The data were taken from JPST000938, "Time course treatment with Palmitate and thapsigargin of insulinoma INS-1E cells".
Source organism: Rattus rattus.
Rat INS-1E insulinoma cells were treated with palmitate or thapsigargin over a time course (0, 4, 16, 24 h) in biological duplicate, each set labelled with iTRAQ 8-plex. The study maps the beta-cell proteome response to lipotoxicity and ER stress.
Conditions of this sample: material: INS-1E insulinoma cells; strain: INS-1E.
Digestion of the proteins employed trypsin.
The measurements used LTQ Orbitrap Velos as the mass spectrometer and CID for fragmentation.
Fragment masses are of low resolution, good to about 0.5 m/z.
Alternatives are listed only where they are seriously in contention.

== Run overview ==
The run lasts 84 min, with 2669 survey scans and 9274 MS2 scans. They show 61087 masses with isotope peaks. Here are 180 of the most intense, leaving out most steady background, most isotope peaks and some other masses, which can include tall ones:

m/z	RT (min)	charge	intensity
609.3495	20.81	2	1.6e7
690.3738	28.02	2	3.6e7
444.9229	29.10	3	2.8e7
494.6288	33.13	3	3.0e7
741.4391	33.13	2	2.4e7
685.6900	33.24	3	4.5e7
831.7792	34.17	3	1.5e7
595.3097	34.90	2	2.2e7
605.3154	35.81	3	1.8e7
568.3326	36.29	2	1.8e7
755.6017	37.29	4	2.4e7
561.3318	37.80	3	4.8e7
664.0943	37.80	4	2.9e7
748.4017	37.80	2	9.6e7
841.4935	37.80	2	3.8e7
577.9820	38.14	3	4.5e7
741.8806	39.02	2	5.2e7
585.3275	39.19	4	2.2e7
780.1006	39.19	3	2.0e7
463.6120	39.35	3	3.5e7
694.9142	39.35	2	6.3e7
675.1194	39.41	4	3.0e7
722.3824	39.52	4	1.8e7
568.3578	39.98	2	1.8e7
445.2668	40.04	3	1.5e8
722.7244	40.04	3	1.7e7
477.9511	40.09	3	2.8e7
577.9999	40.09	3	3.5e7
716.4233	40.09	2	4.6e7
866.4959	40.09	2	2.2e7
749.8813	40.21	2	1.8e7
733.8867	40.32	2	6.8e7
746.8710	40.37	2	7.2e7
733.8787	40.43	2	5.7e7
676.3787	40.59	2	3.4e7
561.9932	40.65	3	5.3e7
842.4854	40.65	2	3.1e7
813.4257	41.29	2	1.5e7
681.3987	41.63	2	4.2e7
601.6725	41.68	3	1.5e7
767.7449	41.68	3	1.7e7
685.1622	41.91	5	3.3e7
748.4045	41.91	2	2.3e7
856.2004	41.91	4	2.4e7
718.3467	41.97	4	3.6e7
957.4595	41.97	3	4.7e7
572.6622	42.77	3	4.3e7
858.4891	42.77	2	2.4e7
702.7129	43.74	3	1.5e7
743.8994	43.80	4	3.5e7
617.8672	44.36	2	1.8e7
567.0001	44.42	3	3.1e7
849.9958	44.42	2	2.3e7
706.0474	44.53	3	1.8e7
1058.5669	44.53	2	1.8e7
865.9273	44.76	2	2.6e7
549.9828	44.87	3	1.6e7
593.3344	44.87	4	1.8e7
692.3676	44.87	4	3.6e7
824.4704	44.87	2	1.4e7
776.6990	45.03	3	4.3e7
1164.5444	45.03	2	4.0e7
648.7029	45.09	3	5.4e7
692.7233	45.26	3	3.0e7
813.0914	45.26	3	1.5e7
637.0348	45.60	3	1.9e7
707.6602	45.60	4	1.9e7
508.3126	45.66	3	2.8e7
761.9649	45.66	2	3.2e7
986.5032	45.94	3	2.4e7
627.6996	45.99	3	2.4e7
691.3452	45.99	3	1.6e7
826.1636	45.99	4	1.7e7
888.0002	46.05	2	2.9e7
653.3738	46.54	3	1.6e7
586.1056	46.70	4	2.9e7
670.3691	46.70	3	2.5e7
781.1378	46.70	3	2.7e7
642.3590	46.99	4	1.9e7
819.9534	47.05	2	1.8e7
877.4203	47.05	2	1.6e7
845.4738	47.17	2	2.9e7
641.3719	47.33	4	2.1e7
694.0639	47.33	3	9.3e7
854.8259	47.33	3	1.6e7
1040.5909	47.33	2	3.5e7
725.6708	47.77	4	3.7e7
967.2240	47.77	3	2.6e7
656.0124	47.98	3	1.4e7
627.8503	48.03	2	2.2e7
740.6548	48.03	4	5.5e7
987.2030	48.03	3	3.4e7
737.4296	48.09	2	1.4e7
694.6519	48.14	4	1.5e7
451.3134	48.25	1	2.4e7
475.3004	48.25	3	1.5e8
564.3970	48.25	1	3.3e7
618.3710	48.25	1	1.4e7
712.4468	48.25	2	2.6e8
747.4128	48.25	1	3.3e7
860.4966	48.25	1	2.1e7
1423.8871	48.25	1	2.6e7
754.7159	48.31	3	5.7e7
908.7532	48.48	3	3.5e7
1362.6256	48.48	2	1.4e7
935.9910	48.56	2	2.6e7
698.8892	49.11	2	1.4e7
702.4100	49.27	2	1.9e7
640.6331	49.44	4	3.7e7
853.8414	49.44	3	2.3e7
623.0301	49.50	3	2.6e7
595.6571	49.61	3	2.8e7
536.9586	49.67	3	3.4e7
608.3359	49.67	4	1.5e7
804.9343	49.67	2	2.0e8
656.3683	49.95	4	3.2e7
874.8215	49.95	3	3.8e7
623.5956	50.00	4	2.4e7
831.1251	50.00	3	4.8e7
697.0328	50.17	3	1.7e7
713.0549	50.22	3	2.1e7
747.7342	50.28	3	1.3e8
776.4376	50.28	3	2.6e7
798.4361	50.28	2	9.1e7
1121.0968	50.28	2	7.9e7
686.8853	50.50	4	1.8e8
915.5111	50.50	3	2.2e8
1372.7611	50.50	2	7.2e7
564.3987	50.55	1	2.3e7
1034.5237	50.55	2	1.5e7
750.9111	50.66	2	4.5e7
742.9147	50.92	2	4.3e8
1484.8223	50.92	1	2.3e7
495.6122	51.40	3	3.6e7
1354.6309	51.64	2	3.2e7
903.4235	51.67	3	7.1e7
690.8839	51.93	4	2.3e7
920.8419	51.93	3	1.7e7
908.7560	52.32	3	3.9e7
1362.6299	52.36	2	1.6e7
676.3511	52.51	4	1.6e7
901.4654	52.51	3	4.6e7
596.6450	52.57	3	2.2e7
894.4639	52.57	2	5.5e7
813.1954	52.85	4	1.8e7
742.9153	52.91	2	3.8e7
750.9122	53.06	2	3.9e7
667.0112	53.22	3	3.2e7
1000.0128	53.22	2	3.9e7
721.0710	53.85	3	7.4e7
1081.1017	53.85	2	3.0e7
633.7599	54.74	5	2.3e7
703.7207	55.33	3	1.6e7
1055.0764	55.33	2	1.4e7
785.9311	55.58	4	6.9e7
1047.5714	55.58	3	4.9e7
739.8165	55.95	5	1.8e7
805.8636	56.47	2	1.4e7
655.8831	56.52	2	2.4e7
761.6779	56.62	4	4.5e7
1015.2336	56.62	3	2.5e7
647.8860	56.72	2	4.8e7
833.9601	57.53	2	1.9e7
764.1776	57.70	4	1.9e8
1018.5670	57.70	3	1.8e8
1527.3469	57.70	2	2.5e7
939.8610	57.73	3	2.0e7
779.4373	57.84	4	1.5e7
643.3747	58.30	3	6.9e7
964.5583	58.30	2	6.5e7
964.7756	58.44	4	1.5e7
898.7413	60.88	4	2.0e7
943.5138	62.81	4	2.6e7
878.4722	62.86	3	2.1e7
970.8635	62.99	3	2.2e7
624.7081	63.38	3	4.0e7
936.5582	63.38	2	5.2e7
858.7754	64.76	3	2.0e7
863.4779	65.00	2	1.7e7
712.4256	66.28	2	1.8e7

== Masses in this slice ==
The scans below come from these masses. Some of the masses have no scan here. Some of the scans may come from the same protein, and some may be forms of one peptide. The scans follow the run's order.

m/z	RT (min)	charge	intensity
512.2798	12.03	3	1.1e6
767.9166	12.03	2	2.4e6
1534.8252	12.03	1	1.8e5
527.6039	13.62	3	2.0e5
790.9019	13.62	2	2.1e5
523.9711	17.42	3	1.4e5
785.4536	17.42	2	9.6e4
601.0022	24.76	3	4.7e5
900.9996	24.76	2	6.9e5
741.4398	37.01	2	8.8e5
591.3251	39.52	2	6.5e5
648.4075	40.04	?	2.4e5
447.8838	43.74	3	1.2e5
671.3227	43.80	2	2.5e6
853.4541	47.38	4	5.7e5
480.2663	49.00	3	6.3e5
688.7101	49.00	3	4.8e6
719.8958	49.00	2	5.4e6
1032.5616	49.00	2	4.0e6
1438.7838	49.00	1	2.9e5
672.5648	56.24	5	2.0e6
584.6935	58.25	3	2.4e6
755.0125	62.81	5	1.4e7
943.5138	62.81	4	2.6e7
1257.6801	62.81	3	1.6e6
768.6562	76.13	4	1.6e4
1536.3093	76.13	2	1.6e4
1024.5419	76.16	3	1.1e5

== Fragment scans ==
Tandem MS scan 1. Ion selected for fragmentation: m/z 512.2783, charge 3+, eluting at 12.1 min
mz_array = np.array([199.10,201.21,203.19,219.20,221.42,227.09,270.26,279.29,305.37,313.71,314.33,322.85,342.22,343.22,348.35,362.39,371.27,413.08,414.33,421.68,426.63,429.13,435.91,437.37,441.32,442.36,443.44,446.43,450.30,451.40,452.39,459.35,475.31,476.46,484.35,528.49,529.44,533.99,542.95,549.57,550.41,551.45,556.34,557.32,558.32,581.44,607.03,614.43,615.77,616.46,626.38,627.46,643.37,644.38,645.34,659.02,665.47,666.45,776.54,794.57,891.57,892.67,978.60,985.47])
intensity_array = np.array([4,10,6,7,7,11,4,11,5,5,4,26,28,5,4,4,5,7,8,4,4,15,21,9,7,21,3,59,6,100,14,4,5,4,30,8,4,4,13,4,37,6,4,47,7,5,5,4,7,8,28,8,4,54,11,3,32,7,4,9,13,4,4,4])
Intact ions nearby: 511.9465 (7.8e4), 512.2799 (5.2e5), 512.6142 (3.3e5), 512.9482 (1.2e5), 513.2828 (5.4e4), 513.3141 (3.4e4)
Suggested sequence: (+304.21)-HDSPEDVK(+304.21)
Confidence: 99%
Source protein: Stress-induced-phosphoprotein 1 (Stip1, O35814, Rattus norvegicus)
Fragment assignments:
451.40 y1
550.41 y2
665.47 y3
794.57 y4
891.57 y5
446.43 y5^2
978.60 y6
442.36 b1
557.32 b2
279.29 b2^2
644.38 b3
322.85 b3^2
371.27 b4^2
435.91 b5^2
985.47 b6
542.95 b7^2
776.54 y4-H2O
437.37 y5-H2O^2
626.38 b3-H2O
484.35 b6-H2O^2
414.33 a1
616.46 a3
443.44 b1 13C
452.39 y1 13C
551.45 y2 13C
558.32 b2 13C
627.46 b3-H2O 13C
645.34 b3 13C
666.45 y3 13C
892.67 y5 13C

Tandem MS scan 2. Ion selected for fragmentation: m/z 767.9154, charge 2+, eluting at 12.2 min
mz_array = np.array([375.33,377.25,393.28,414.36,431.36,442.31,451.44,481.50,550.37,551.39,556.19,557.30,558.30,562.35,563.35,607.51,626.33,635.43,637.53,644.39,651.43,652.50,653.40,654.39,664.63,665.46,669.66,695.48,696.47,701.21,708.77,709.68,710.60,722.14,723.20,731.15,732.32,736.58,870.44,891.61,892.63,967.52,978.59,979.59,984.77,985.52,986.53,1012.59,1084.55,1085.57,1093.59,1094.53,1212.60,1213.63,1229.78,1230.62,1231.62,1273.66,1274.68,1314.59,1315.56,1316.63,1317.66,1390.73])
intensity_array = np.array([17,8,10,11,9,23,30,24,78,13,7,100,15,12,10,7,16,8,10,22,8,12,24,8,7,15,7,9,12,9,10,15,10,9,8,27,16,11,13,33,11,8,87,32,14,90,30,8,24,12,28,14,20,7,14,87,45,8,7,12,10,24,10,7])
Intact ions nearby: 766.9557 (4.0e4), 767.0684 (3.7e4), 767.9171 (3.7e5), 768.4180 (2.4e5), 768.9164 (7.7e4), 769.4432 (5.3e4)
The same neutral mass as scan 1, in a different charge state and at about the same time. Shared peaks include that scan's b2, b3, b6, y1, y2, y3, y5 and y6.
Suggested sequence: (+304.21)-HDSPEDVK(+304.21)
Confidence: 99%
Source protein: Stress-induced-phosphoprotein 1 (Stip1, O35814, Rattus norvegicus)
Fragment assignments:
451.44 y1
550.37 y2
665.46 y3
891.61 y5
978.59 y6
1093.59 y7
442.31 b1
557.30 b2
644.39 b3
870.44 b5
985.52 b6
1084.55 b7
626.33 b3-H2O
967.52 b6-H2O
414.36 a1
551.39 y2 13C
558.30 b2 13C
892.63 y5 13C
979.59 y6 13C
986.53 b6 13C
1085.57 b7 13C
1094.53 y7 13C

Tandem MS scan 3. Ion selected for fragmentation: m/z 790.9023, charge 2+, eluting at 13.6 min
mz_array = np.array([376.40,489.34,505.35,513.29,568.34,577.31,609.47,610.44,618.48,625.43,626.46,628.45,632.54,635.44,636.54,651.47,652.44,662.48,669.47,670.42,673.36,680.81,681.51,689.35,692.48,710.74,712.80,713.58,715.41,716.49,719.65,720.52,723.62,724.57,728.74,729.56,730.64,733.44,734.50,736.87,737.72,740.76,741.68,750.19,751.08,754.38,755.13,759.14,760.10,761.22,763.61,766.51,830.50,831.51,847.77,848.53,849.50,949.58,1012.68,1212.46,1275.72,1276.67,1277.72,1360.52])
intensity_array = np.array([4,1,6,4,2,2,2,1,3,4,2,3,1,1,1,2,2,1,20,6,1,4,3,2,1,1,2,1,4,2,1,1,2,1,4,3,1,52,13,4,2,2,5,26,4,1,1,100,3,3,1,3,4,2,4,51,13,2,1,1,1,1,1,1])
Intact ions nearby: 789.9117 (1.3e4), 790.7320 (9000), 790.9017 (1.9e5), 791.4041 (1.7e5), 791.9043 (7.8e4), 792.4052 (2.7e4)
Suggested sequence: (+304.21)-AELDDTPM(+15.99)RGR
Confidence: 99%
Source protein: Splicing factor proline and glutamine rich (Sfpq, A0ABZ3NND6, Rattus norvegicus)
Fragment assignments:
733.44 y6
848.53 y7
376.40 b1
505.35 b2
618.48 b3
949.58 b6
734.50 y6 13C
849.50 y7 13C

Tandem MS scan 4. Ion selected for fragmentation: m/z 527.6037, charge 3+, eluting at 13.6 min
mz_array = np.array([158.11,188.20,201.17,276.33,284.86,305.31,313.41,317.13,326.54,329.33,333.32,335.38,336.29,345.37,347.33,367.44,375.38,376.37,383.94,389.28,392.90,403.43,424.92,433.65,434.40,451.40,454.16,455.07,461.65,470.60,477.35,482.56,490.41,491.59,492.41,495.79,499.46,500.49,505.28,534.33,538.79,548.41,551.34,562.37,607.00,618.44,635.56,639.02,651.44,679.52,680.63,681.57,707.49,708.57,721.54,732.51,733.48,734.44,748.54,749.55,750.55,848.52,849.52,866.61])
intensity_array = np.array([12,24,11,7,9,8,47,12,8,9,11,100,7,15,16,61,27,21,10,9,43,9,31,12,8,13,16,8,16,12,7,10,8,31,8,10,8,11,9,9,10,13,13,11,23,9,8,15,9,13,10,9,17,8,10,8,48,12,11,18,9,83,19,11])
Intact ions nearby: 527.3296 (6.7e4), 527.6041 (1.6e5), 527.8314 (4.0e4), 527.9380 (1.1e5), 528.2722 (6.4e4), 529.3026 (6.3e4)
Suggested sequence: (+304.21)-AELDDTPM(+15.99)RGR
Confidence: 99%
Source protein: Splicing factor proline and glutamine rich (Sfpq, A0ABZ3NND6, Rattus norvegicus)
Fragment assignments:
367.44 y6^2
482.56 y8^2
538.79 y9^2
505.28 b2
618.44 b3
477.35 a2
424.92 y7^2 or b5^2
733.48 y6 or b4
848.52 y7 or b5

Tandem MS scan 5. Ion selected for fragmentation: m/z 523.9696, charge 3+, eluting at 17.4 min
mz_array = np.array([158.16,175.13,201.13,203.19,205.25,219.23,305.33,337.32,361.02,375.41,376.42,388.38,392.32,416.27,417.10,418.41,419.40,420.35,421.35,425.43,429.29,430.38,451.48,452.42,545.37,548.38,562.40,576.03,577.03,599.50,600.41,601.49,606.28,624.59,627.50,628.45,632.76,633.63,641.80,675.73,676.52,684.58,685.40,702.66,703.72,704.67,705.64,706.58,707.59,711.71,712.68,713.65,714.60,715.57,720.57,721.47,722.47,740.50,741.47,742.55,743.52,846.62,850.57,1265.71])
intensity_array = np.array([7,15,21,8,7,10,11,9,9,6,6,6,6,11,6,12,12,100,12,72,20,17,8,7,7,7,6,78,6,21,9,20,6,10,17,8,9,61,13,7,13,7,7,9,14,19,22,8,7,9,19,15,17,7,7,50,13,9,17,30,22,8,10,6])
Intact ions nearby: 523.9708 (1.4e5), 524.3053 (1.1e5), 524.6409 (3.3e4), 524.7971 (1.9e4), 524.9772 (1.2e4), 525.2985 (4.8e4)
Suggested sequence: (+304.21)-DVSDEK(+304.21)LR
Confidence: 98%
Source protein: Citrate synthase, mitochondrial (Cs, Q8VHF5, Rattus norvegicus)
Fragment assignments:
175.13 y1
720.57 y3
425.43 y4^2
576.03 y7^2
420.35 b1
606.28 b3
721.47 b4
850.57 b5
641.80 b6^2
158.16 y1-NH3
702.66 y3-H2O
1265.71 b6-NH3
392.32 a1
361.02 y3^2 or b4^2
421.35 b1 13C
722.47 b4 13C

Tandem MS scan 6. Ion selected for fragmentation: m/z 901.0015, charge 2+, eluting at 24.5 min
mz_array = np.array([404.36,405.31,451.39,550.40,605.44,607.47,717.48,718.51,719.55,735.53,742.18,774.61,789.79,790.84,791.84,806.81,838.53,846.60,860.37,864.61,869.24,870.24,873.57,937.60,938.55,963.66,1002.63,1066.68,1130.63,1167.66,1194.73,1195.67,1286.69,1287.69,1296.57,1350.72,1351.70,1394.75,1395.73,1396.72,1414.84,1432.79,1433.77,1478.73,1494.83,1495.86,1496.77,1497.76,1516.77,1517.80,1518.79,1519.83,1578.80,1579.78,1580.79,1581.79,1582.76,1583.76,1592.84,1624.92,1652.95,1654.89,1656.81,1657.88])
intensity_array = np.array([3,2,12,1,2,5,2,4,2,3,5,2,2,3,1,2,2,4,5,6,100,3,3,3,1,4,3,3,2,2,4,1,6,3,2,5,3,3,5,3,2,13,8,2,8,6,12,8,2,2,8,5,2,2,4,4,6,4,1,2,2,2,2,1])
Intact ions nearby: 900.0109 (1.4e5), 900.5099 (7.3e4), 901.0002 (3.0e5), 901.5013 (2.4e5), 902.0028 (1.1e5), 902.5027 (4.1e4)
Suggested sequence: (+42.01)-M(+15.99)ESK(+304.21)VEQGVK(+304.21)
Confidence: 99%
Source protein: Protein BEX2 (Bex2, Q3MKQ1, Rattus norvegicus)
Fragment assignments:
451.39 y1
550.40 y2
607.47 y3
735.53 y4
864.61 y5
963.66 y6
742.18 y8^2
838.53 b4
937.60 b5
1066.68 b6
1194.73 b7
1350.72 b9
717.48 y4-H2O
718.51 y4-NH3
846.60 y5-H2O
719.55 y4-NH3 13C
938.55 b5 13C
1195.67 b7 13C
1351.70 b9 13C

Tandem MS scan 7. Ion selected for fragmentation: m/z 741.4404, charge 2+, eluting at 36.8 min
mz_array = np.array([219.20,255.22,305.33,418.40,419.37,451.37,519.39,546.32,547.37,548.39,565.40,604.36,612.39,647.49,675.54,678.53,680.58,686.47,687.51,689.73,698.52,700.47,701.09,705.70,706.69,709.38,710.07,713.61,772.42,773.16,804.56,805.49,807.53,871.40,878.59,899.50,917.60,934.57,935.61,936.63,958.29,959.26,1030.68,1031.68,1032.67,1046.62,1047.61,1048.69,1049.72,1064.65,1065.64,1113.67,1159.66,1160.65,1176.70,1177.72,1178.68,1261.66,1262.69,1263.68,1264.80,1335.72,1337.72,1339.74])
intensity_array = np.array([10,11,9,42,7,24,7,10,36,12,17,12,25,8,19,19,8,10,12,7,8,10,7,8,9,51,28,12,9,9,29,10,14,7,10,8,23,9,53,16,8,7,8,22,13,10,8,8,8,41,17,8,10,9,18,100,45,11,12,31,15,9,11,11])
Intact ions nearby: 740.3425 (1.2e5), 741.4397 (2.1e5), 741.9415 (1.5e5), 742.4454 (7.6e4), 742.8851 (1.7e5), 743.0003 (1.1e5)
Suggested sequence: (+304.21)-LEGAEINK(+304.21)
Confidence: 99%
Source protein: Kinesin-like protein KIF2A (Kif2a, Q9WV63, Rattus norvegicus) (or a close relative)
Fragment assignments:
451.37 y1
565.40 y2
678.53 y3
807.53 y4
878.59 y5
935.61 y6
1064.65 y7
418.40 b1
547.37 b2
604.36 b3
675.54 b4
804.56 b5
917.60 b6
1031.68 b7
1046.62 y7-H2O
899.50 b6-H2O
519.39 a2
647.49 a4
419.37 b1 13C
805.49 b5 13C
936.63 y6 13C
1032.67 b7 13C
1065.64 y7 13C

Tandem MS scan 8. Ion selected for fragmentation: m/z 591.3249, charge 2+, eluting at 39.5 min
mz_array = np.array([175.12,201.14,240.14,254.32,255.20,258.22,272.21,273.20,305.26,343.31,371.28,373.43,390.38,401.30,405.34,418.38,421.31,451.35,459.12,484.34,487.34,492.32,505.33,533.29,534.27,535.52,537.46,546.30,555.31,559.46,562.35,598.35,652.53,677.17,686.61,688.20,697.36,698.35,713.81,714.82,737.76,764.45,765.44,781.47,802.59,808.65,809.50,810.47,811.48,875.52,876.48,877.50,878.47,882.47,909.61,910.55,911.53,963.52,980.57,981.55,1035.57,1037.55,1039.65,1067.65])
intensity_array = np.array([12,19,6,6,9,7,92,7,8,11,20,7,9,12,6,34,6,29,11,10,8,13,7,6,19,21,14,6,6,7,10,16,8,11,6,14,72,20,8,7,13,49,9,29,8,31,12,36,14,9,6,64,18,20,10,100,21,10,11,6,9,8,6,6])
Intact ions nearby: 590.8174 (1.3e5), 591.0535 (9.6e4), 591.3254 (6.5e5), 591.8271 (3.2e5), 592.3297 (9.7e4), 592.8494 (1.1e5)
Suggested sequence: (+304.21)-LSFEEPR
Confidence: 99%
Source protein: E3 ubiquitin-protein ligase TRIM56 (Trim56, A6J044, Rattus norvegicus)
Fragment assignments:
175.12 y1
272.21 y2
401.30 y3
764.45 y6
418.38 b1
505.33 b2
652.53 b3
781.47 b4
910.55 b5
254.32 y2-H2O
255.20 y2-NH3
487.34 b2-H2O
390.38 a1
765.44 y6 13C
911.53 b5 13C

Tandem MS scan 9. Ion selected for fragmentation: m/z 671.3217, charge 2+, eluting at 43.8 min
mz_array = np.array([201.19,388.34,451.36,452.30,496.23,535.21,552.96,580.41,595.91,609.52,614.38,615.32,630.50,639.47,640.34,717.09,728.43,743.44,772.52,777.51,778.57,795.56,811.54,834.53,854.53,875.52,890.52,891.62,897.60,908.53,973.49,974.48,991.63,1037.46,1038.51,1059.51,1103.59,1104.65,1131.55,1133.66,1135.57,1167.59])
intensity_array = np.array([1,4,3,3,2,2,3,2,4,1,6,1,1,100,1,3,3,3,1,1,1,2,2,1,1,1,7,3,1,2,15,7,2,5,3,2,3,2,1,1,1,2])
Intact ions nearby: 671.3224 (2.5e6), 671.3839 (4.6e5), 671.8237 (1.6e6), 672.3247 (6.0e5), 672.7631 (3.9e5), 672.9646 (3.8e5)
Suggested sequence: (+304.21)-M(+15.99)FEFYER
Confidence: 90%
Source protein: NADH dehydrogenase [ubiquinone] iron-sulfur protein 2, mitochondrial (Ndufs2, Q641Y2, Rattus norvegicus)
Fragment assignments:
614.38 y4
743.44 y5
890.52 y6
452.30 b1
728.43 b3
875.52 b4
1038.51 b5
1167.59 b6
615.32 y4 13C
891.62 y6 13C

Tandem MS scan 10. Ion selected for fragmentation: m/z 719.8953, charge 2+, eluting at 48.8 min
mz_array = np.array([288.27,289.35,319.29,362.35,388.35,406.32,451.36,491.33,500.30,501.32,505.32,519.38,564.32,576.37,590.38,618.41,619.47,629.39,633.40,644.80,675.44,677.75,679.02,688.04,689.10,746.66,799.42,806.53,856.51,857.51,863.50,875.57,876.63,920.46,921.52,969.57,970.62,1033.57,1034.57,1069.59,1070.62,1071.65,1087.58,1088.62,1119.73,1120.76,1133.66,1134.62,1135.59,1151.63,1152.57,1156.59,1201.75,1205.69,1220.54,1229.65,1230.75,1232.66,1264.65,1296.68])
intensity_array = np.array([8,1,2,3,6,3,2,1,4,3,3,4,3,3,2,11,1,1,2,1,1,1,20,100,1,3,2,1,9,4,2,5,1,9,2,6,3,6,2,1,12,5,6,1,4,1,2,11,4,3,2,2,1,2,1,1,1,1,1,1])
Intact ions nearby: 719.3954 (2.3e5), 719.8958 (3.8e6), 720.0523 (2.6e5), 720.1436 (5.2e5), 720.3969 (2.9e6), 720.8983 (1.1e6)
Suggested sequence: (+304.21)-TLGGLEM(+15.99)ELR
Confidence: 99%
Source protein: Hypoxia up-regulated protein 1 (Hyou1, Q63617, Rattus norvegicus)
Fragment assignments:
288.27 y2
564.32 y4
863.50 y7
920.46 y8
1033.57 y9
406.32 b1
519.38 b2
576.37 b3
746.66 b5
875.57 b6
1151.63 b8
1134.62 b8-NH3
876.63 b6 13C
921.52 y8 13C
1034.57 y9 13C
1135.59 b8-NH3 13C
1152.57 b8 13C

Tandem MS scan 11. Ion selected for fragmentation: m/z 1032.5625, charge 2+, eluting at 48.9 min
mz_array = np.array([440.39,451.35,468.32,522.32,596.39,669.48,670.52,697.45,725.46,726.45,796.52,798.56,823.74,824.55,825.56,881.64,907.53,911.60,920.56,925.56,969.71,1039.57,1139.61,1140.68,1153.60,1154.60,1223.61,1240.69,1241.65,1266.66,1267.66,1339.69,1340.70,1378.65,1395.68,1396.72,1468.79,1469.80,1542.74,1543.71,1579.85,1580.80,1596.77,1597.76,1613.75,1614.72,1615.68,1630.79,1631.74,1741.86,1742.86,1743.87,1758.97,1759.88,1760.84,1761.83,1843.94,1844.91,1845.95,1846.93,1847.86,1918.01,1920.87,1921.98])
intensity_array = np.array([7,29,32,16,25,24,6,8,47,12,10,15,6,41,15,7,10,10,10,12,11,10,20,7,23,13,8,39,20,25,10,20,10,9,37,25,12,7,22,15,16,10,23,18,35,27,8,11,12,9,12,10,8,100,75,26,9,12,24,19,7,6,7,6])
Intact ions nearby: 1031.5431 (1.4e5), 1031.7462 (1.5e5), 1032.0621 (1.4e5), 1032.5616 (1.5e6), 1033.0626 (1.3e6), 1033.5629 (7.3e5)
Suggested sequence: (+304.21)-YQEVTNNLEFAK(+304.21)
Confidence: 99%
Source protein: Caprin-1 (Caprin1, Q5M9G3, Rattus norvegicus)
Fragment assignments:
451.35 y1
522.32 y2
669.48 y3
798.56 y4
911.60 y5
1139.61 y7
1240.69 y8
1339.69 y9
1468.79 y10
468.32 b1
596.39 b2
725.46 b3
824.55 b4
925.56 b5
1039.57 b6
1153.60 b7
1266.66 b8
1395.68 b9
1542.74 b10
1613.75 b11
1223.61 y8-NH3
1579.85 y11-NH3
907.53 b5-H2O
1378.65 b9-NH3
440.39 a1
697.45 a3
796.52 a4
1596.77 y11 or b11-NH3
726.45 b3 13C
825.56 b4 13C
1140.68 y7 13C
1154.60 b7 13C
1241.65 y8 13C
1267.66 b8 13C
1340.70 y9 13C
1396.72 b9 13C
1469.80 y10 13C
1543.71 b10 13C
1580.80 y11-NH3 13C
1614.72 b11 13C

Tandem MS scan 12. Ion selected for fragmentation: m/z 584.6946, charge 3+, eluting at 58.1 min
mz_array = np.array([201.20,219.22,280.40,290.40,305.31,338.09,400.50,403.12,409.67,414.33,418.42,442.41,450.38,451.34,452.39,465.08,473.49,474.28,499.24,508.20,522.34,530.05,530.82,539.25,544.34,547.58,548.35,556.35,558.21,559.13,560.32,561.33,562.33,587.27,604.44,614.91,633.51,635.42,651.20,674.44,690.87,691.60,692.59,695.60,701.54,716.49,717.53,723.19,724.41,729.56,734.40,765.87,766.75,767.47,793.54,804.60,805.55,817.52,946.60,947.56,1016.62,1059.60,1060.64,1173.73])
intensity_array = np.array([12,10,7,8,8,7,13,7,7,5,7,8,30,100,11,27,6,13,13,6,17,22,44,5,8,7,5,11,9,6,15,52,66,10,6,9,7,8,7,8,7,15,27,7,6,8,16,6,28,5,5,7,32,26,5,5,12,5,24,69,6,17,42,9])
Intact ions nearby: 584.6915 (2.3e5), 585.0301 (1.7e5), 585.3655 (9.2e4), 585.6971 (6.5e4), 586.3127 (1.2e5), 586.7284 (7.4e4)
Suggested sequence: (+304.21)-VAEITELIQK(+304.21)
Confidence: 80%
Runners-up: (+304.21)-LEDLATLIQK(+304.21) 20%
Source protein: Exosome complex component RRP45 (Exosc9, Q4QR75, Rattus norvegicus), if the peptide is right
Fragment assignments under the best match:
451.34 y1
290.40 y2^2
692.59 y3
805.55 y4
604.44 b3
717.53 b4
947.56 b6
474.28 b6^2
1060.64 b7
530.82 b7^2
1173.73 b8
561.33 y2-H2O
562.33 y2-NH3
674.44 y3-H2O
452.39 y1 13C

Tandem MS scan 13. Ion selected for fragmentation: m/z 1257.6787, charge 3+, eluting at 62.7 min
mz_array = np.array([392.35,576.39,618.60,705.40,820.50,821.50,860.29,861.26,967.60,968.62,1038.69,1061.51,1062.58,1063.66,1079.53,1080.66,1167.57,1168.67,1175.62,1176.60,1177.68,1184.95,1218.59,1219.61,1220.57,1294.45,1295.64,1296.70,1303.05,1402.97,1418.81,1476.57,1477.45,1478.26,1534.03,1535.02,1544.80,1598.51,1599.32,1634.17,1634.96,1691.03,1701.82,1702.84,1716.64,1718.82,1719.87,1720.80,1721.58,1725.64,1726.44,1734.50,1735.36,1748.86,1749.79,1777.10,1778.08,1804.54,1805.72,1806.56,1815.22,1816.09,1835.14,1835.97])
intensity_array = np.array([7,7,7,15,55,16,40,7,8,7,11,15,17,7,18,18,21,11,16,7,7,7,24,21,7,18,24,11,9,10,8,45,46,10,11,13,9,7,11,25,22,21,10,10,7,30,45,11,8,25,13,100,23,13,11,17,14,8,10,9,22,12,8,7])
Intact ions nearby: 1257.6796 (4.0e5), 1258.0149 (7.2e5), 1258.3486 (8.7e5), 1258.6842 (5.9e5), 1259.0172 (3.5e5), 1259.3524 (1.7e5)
Suggested sequence: (+304.21)-SLAEDFAEQPIK(+304.21)DAVITVPAFFNQAERR
Confidence: 99%
Source protein: Hypoxia up-regulated protein 1 (Hyou1, Q63617, Rattus norvegicus)
Fragment assignments:
618.60 y10^2
1718.82 y15
860.29 y15^2
1303.05 y20^2
1402.97 y22^2
1476.57 y23^2
1534.03 y24^2
1598.51 y25^2
1634.17 y26^2
392.35 b1
576.39 b3
705.40 b4
820.50 b5
967.60 b6
1038.69 b7
1167.57 b8
1295.64 b9
1062.58 b14^2
1218.59 y10-NH3
1418.81 y12-NH3
821.50 b5 13C
1219.61 y10-NH3 13C
1296.70 b9 13C

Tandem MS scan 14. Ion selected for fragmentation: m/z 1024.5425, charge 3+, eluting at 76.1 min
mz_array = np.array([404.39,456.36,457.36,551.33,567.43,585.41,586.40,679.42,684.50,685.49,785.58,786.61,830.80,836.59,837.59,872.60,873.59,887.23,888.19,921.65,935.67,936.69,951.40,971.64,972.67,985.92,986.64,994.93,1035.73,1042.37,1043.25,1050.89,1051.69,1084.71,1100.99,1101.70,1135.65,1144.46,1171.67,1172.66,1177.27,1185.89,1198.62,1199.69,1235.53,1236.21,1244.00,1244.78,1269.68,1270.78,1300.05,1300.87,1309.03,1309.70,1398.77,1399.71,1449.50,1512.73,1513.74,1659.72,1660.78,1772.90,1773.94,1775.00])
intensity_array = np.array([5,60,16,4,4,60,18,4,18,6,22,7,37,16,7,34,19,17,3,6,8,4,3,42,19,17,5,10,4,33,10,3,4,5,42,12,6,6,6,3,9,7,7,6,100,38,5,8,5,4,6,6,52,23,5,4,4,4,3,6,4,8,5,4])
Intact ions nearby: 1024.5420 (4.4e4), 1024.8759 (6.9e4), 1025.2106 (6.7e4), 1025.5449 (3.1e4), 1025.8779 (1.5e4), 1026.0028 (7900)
Suggested sequence: (+304.21)-VFQGNANYAENFIQSIVSTVEPALR
Confidence: 99%
Source protein: Phosphoglucomutase-1 (Pgm1, P38652, Rattus norvegicus)
Fragment assignments:
456.36 y4
585.41 y5
684.50 y6
785.58 y7
872.60 y8
971.64 y9
1084.71 y10
1171.67 y11
404.39 b1
551.33 b2
679.42 b3
921.65 b6
1035.73 b7
1198.62 b8
1269.68 b9
1398.77 b10
1512.73 b11
830.80 b12^2
1772.90 b13
887.23 b13^2
994.93 b15^2
1100.99 b17^2
1309.03 b21^2
1449.50 b24^2
567.43 y5-H2O
1042.37 b16-H2O^2
1185.89 b19-H2O^2
1235.53 b20-H2O^2
985.92 b15-H2O^2 or b15-NH3^2
457.36 y4 13C
586.40 y5 13C
685.49 y6 13C
786.61 y7 13C
873.59 y8 13C
972.67 y9 13C
1172.66 y11 13C
1199.69 b8 13C
1270.78 b9 13C
1399.71 b10 13C
1513.74 b11 13C
1773.94 b13 13C

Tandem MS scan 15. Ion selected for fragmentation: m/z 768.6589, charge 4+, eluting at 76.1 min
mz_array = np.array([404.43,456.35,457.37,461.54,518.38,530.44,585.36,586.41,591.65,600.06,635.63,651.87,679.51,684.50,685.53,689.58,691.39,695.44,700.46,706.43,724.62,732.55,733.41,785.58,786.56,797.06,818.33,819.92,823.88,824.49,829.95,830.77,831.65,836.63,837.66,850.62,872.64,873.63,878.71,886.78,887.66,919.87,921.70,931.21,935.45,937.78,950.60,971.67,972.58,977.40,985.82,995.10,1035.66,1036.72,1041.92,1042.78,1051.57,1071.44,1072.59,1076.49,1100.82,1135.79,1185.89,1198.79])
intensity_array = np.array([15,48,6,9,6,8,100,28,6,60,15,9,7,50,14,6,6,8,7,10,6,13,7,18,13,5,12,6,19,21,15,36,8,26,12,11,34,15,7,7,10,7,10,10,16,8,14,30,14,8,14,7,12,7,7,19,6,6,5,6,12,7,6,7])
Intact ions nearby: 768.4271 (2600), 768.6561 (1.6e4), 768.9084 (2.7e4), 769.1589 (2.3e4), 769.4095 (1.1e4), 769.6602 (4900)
The same neutral mass as scan 14, in a different charge state and at about the same time. Shared peaks include that scan's b12^2, b17^2, y4, y5, y6, y7, y8 and y9.
Suggested sequence: (+304.21)-VFQGNANYAENFIQSIVSTVEPALR
Confidence: 99%
Source protein: Phosphoglucomutase-1 (Pgm1, P38652, Rattus norvegicus)
Fragment assignments:
456.35 y4
585.36 y5
684.50 y6
785.58 y7
872.64 y8
971.67 y9
937.78 y17^2
404.43 b1
679.51 b3
850.62 b5
921.70 b6
461.54 b6^2
1035.66 b7
1198.79 b8
600.06 b8^2
635.63 b9^2
830.77 b12^2
1100.82 b17^2
985.82 b15-H2O^2
1185.89 b19-H2O^2
457.37 y4 13C
586.41 y5 13C
685.53 y6 13C
873.63 y8 13C
972.58 y9 13C
1036.72 b7 13C

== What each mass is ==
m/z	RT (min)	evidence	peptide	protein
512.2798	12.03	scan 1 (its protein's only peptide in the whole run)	(+304.21)-HDSPEDVK(+304.21)	Stip1 (rests on one peptide)
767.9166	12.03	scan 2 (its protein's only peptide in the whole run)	(+304.21)-HDSPEDVK(+304.21)	Stip1 (rests on one peptide)
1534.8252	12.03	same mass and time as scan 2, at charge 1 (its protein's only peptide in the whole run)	(+304.21)-HDSPEDVK(+304.21)	Stip1 (rests on one peptide)
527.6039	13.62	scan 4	(+304.21)-AELDDTPM(+15.99)RGR	Sfpq
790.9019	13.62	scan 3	(+304.21)-AELDDTPM(+15.99)RGR	Sfpq
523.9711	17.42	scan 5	(+304.21)-DVSDEK(+304.21)LR	Cs
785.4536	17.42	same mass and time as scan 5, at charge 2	(+304.21)-DVSDEK(+304.21)LR	Cs
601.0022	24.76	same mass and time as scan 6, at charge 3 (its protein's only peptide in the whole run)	(+42.01)-M(+15.99)ESK(+304.21)VEQGVK(+304.21)	Bex2 (rests on one peptide)
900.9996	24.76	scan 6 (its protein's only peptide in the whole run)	(+42.01)-M(+15.99)ESK(+304.21)VEQGVK(+304.21)	Bex2 (rests on one peptide)
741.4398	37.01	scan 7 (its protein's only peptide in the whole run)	(+304.21)-LEGAEINK(+304.21)	Kif2a (or a close relative) (rests on one peptide)
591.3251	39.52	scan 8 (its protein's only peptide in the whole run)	(+304.21)-LSFEEPR	Trim56 (rests on one peptide)
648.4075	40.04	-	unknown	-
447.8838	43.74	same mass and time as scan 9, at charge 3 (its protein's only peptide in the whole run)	(+304.21)-M(+15.99)FEFYER	Ndufs2 (rests on one peptide)
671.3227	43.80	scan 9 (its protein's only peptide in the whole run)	(+304.21)-M(+15.99)FEFYER	Ndufs2 (rests on one peptide)
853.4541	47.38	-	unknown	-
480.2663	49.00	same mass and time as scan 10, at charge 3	(+304.21)-TLGGLEM(+15.99)ELR	Hyou1
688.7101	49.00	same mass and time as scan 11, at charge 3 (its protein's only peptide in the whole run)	(+304.21)-YQEVTNNLEFAK(+304.21)	Caprin1 (rests on one peptide)
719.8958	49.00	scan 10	(+304.21)-TLGGLEM(+15.99)ELR	Hyou1
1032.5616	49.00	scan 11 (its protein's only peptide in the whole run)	(+304.21)-YQEVTNNLEFAK(+304.21)	Caprin1 (rests on one peptide)
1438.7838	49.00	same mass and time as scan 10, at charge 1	(+304.21)-TLGGLEM(+15.99)ELR	Hyou1
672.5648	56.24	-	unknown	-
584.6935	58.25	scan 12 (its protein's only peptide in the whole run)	(+304.21)-VAEITELIQK(+304.21) (uncertain)	Exosc9, if the peptide is right (rests on one peptide)
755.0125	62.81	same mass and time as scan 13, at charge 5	(+304.21)-SLAEDFAEQPIK(+304.21)DAVITVPAFFNQAERR	Hyou1
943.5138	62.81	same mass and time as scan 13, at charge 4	(+304.21)-SLAEDFAEQPIK(+304.21)DAVITVPAFFNQAERR	Hyou1
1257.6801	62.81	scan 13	(+304.21)-SLAEDFAEQPIK(+304.21)DAVITVPAFFNQAERR	Hyou1
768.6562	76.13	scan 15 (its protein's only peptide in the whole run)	(+304.21)-VFQGNANYAENFIQSIVSTVEPALR	Pgm1 (rests on one peptide)
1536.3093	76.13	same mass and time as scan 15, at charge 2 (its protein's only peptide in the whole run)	(+304.21)-VFQGNANYAENFIQSIVSTVEPALR	Pgm1 (rests on one peptide)
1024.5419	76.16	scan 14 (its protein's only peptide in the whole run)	(+304.21)-VFQGNANYAENFIQSIVSTVEPALR	Pgm1 (rests on one peptide)

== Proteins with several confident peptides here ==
- Scans 10 and 13: 2 peptides of Hypoxia up-regulated protein 1 (Hyou1, Q63617, Rattus norvegicus). These scans cover residues 159-186 and 269-278 of its 999 residues.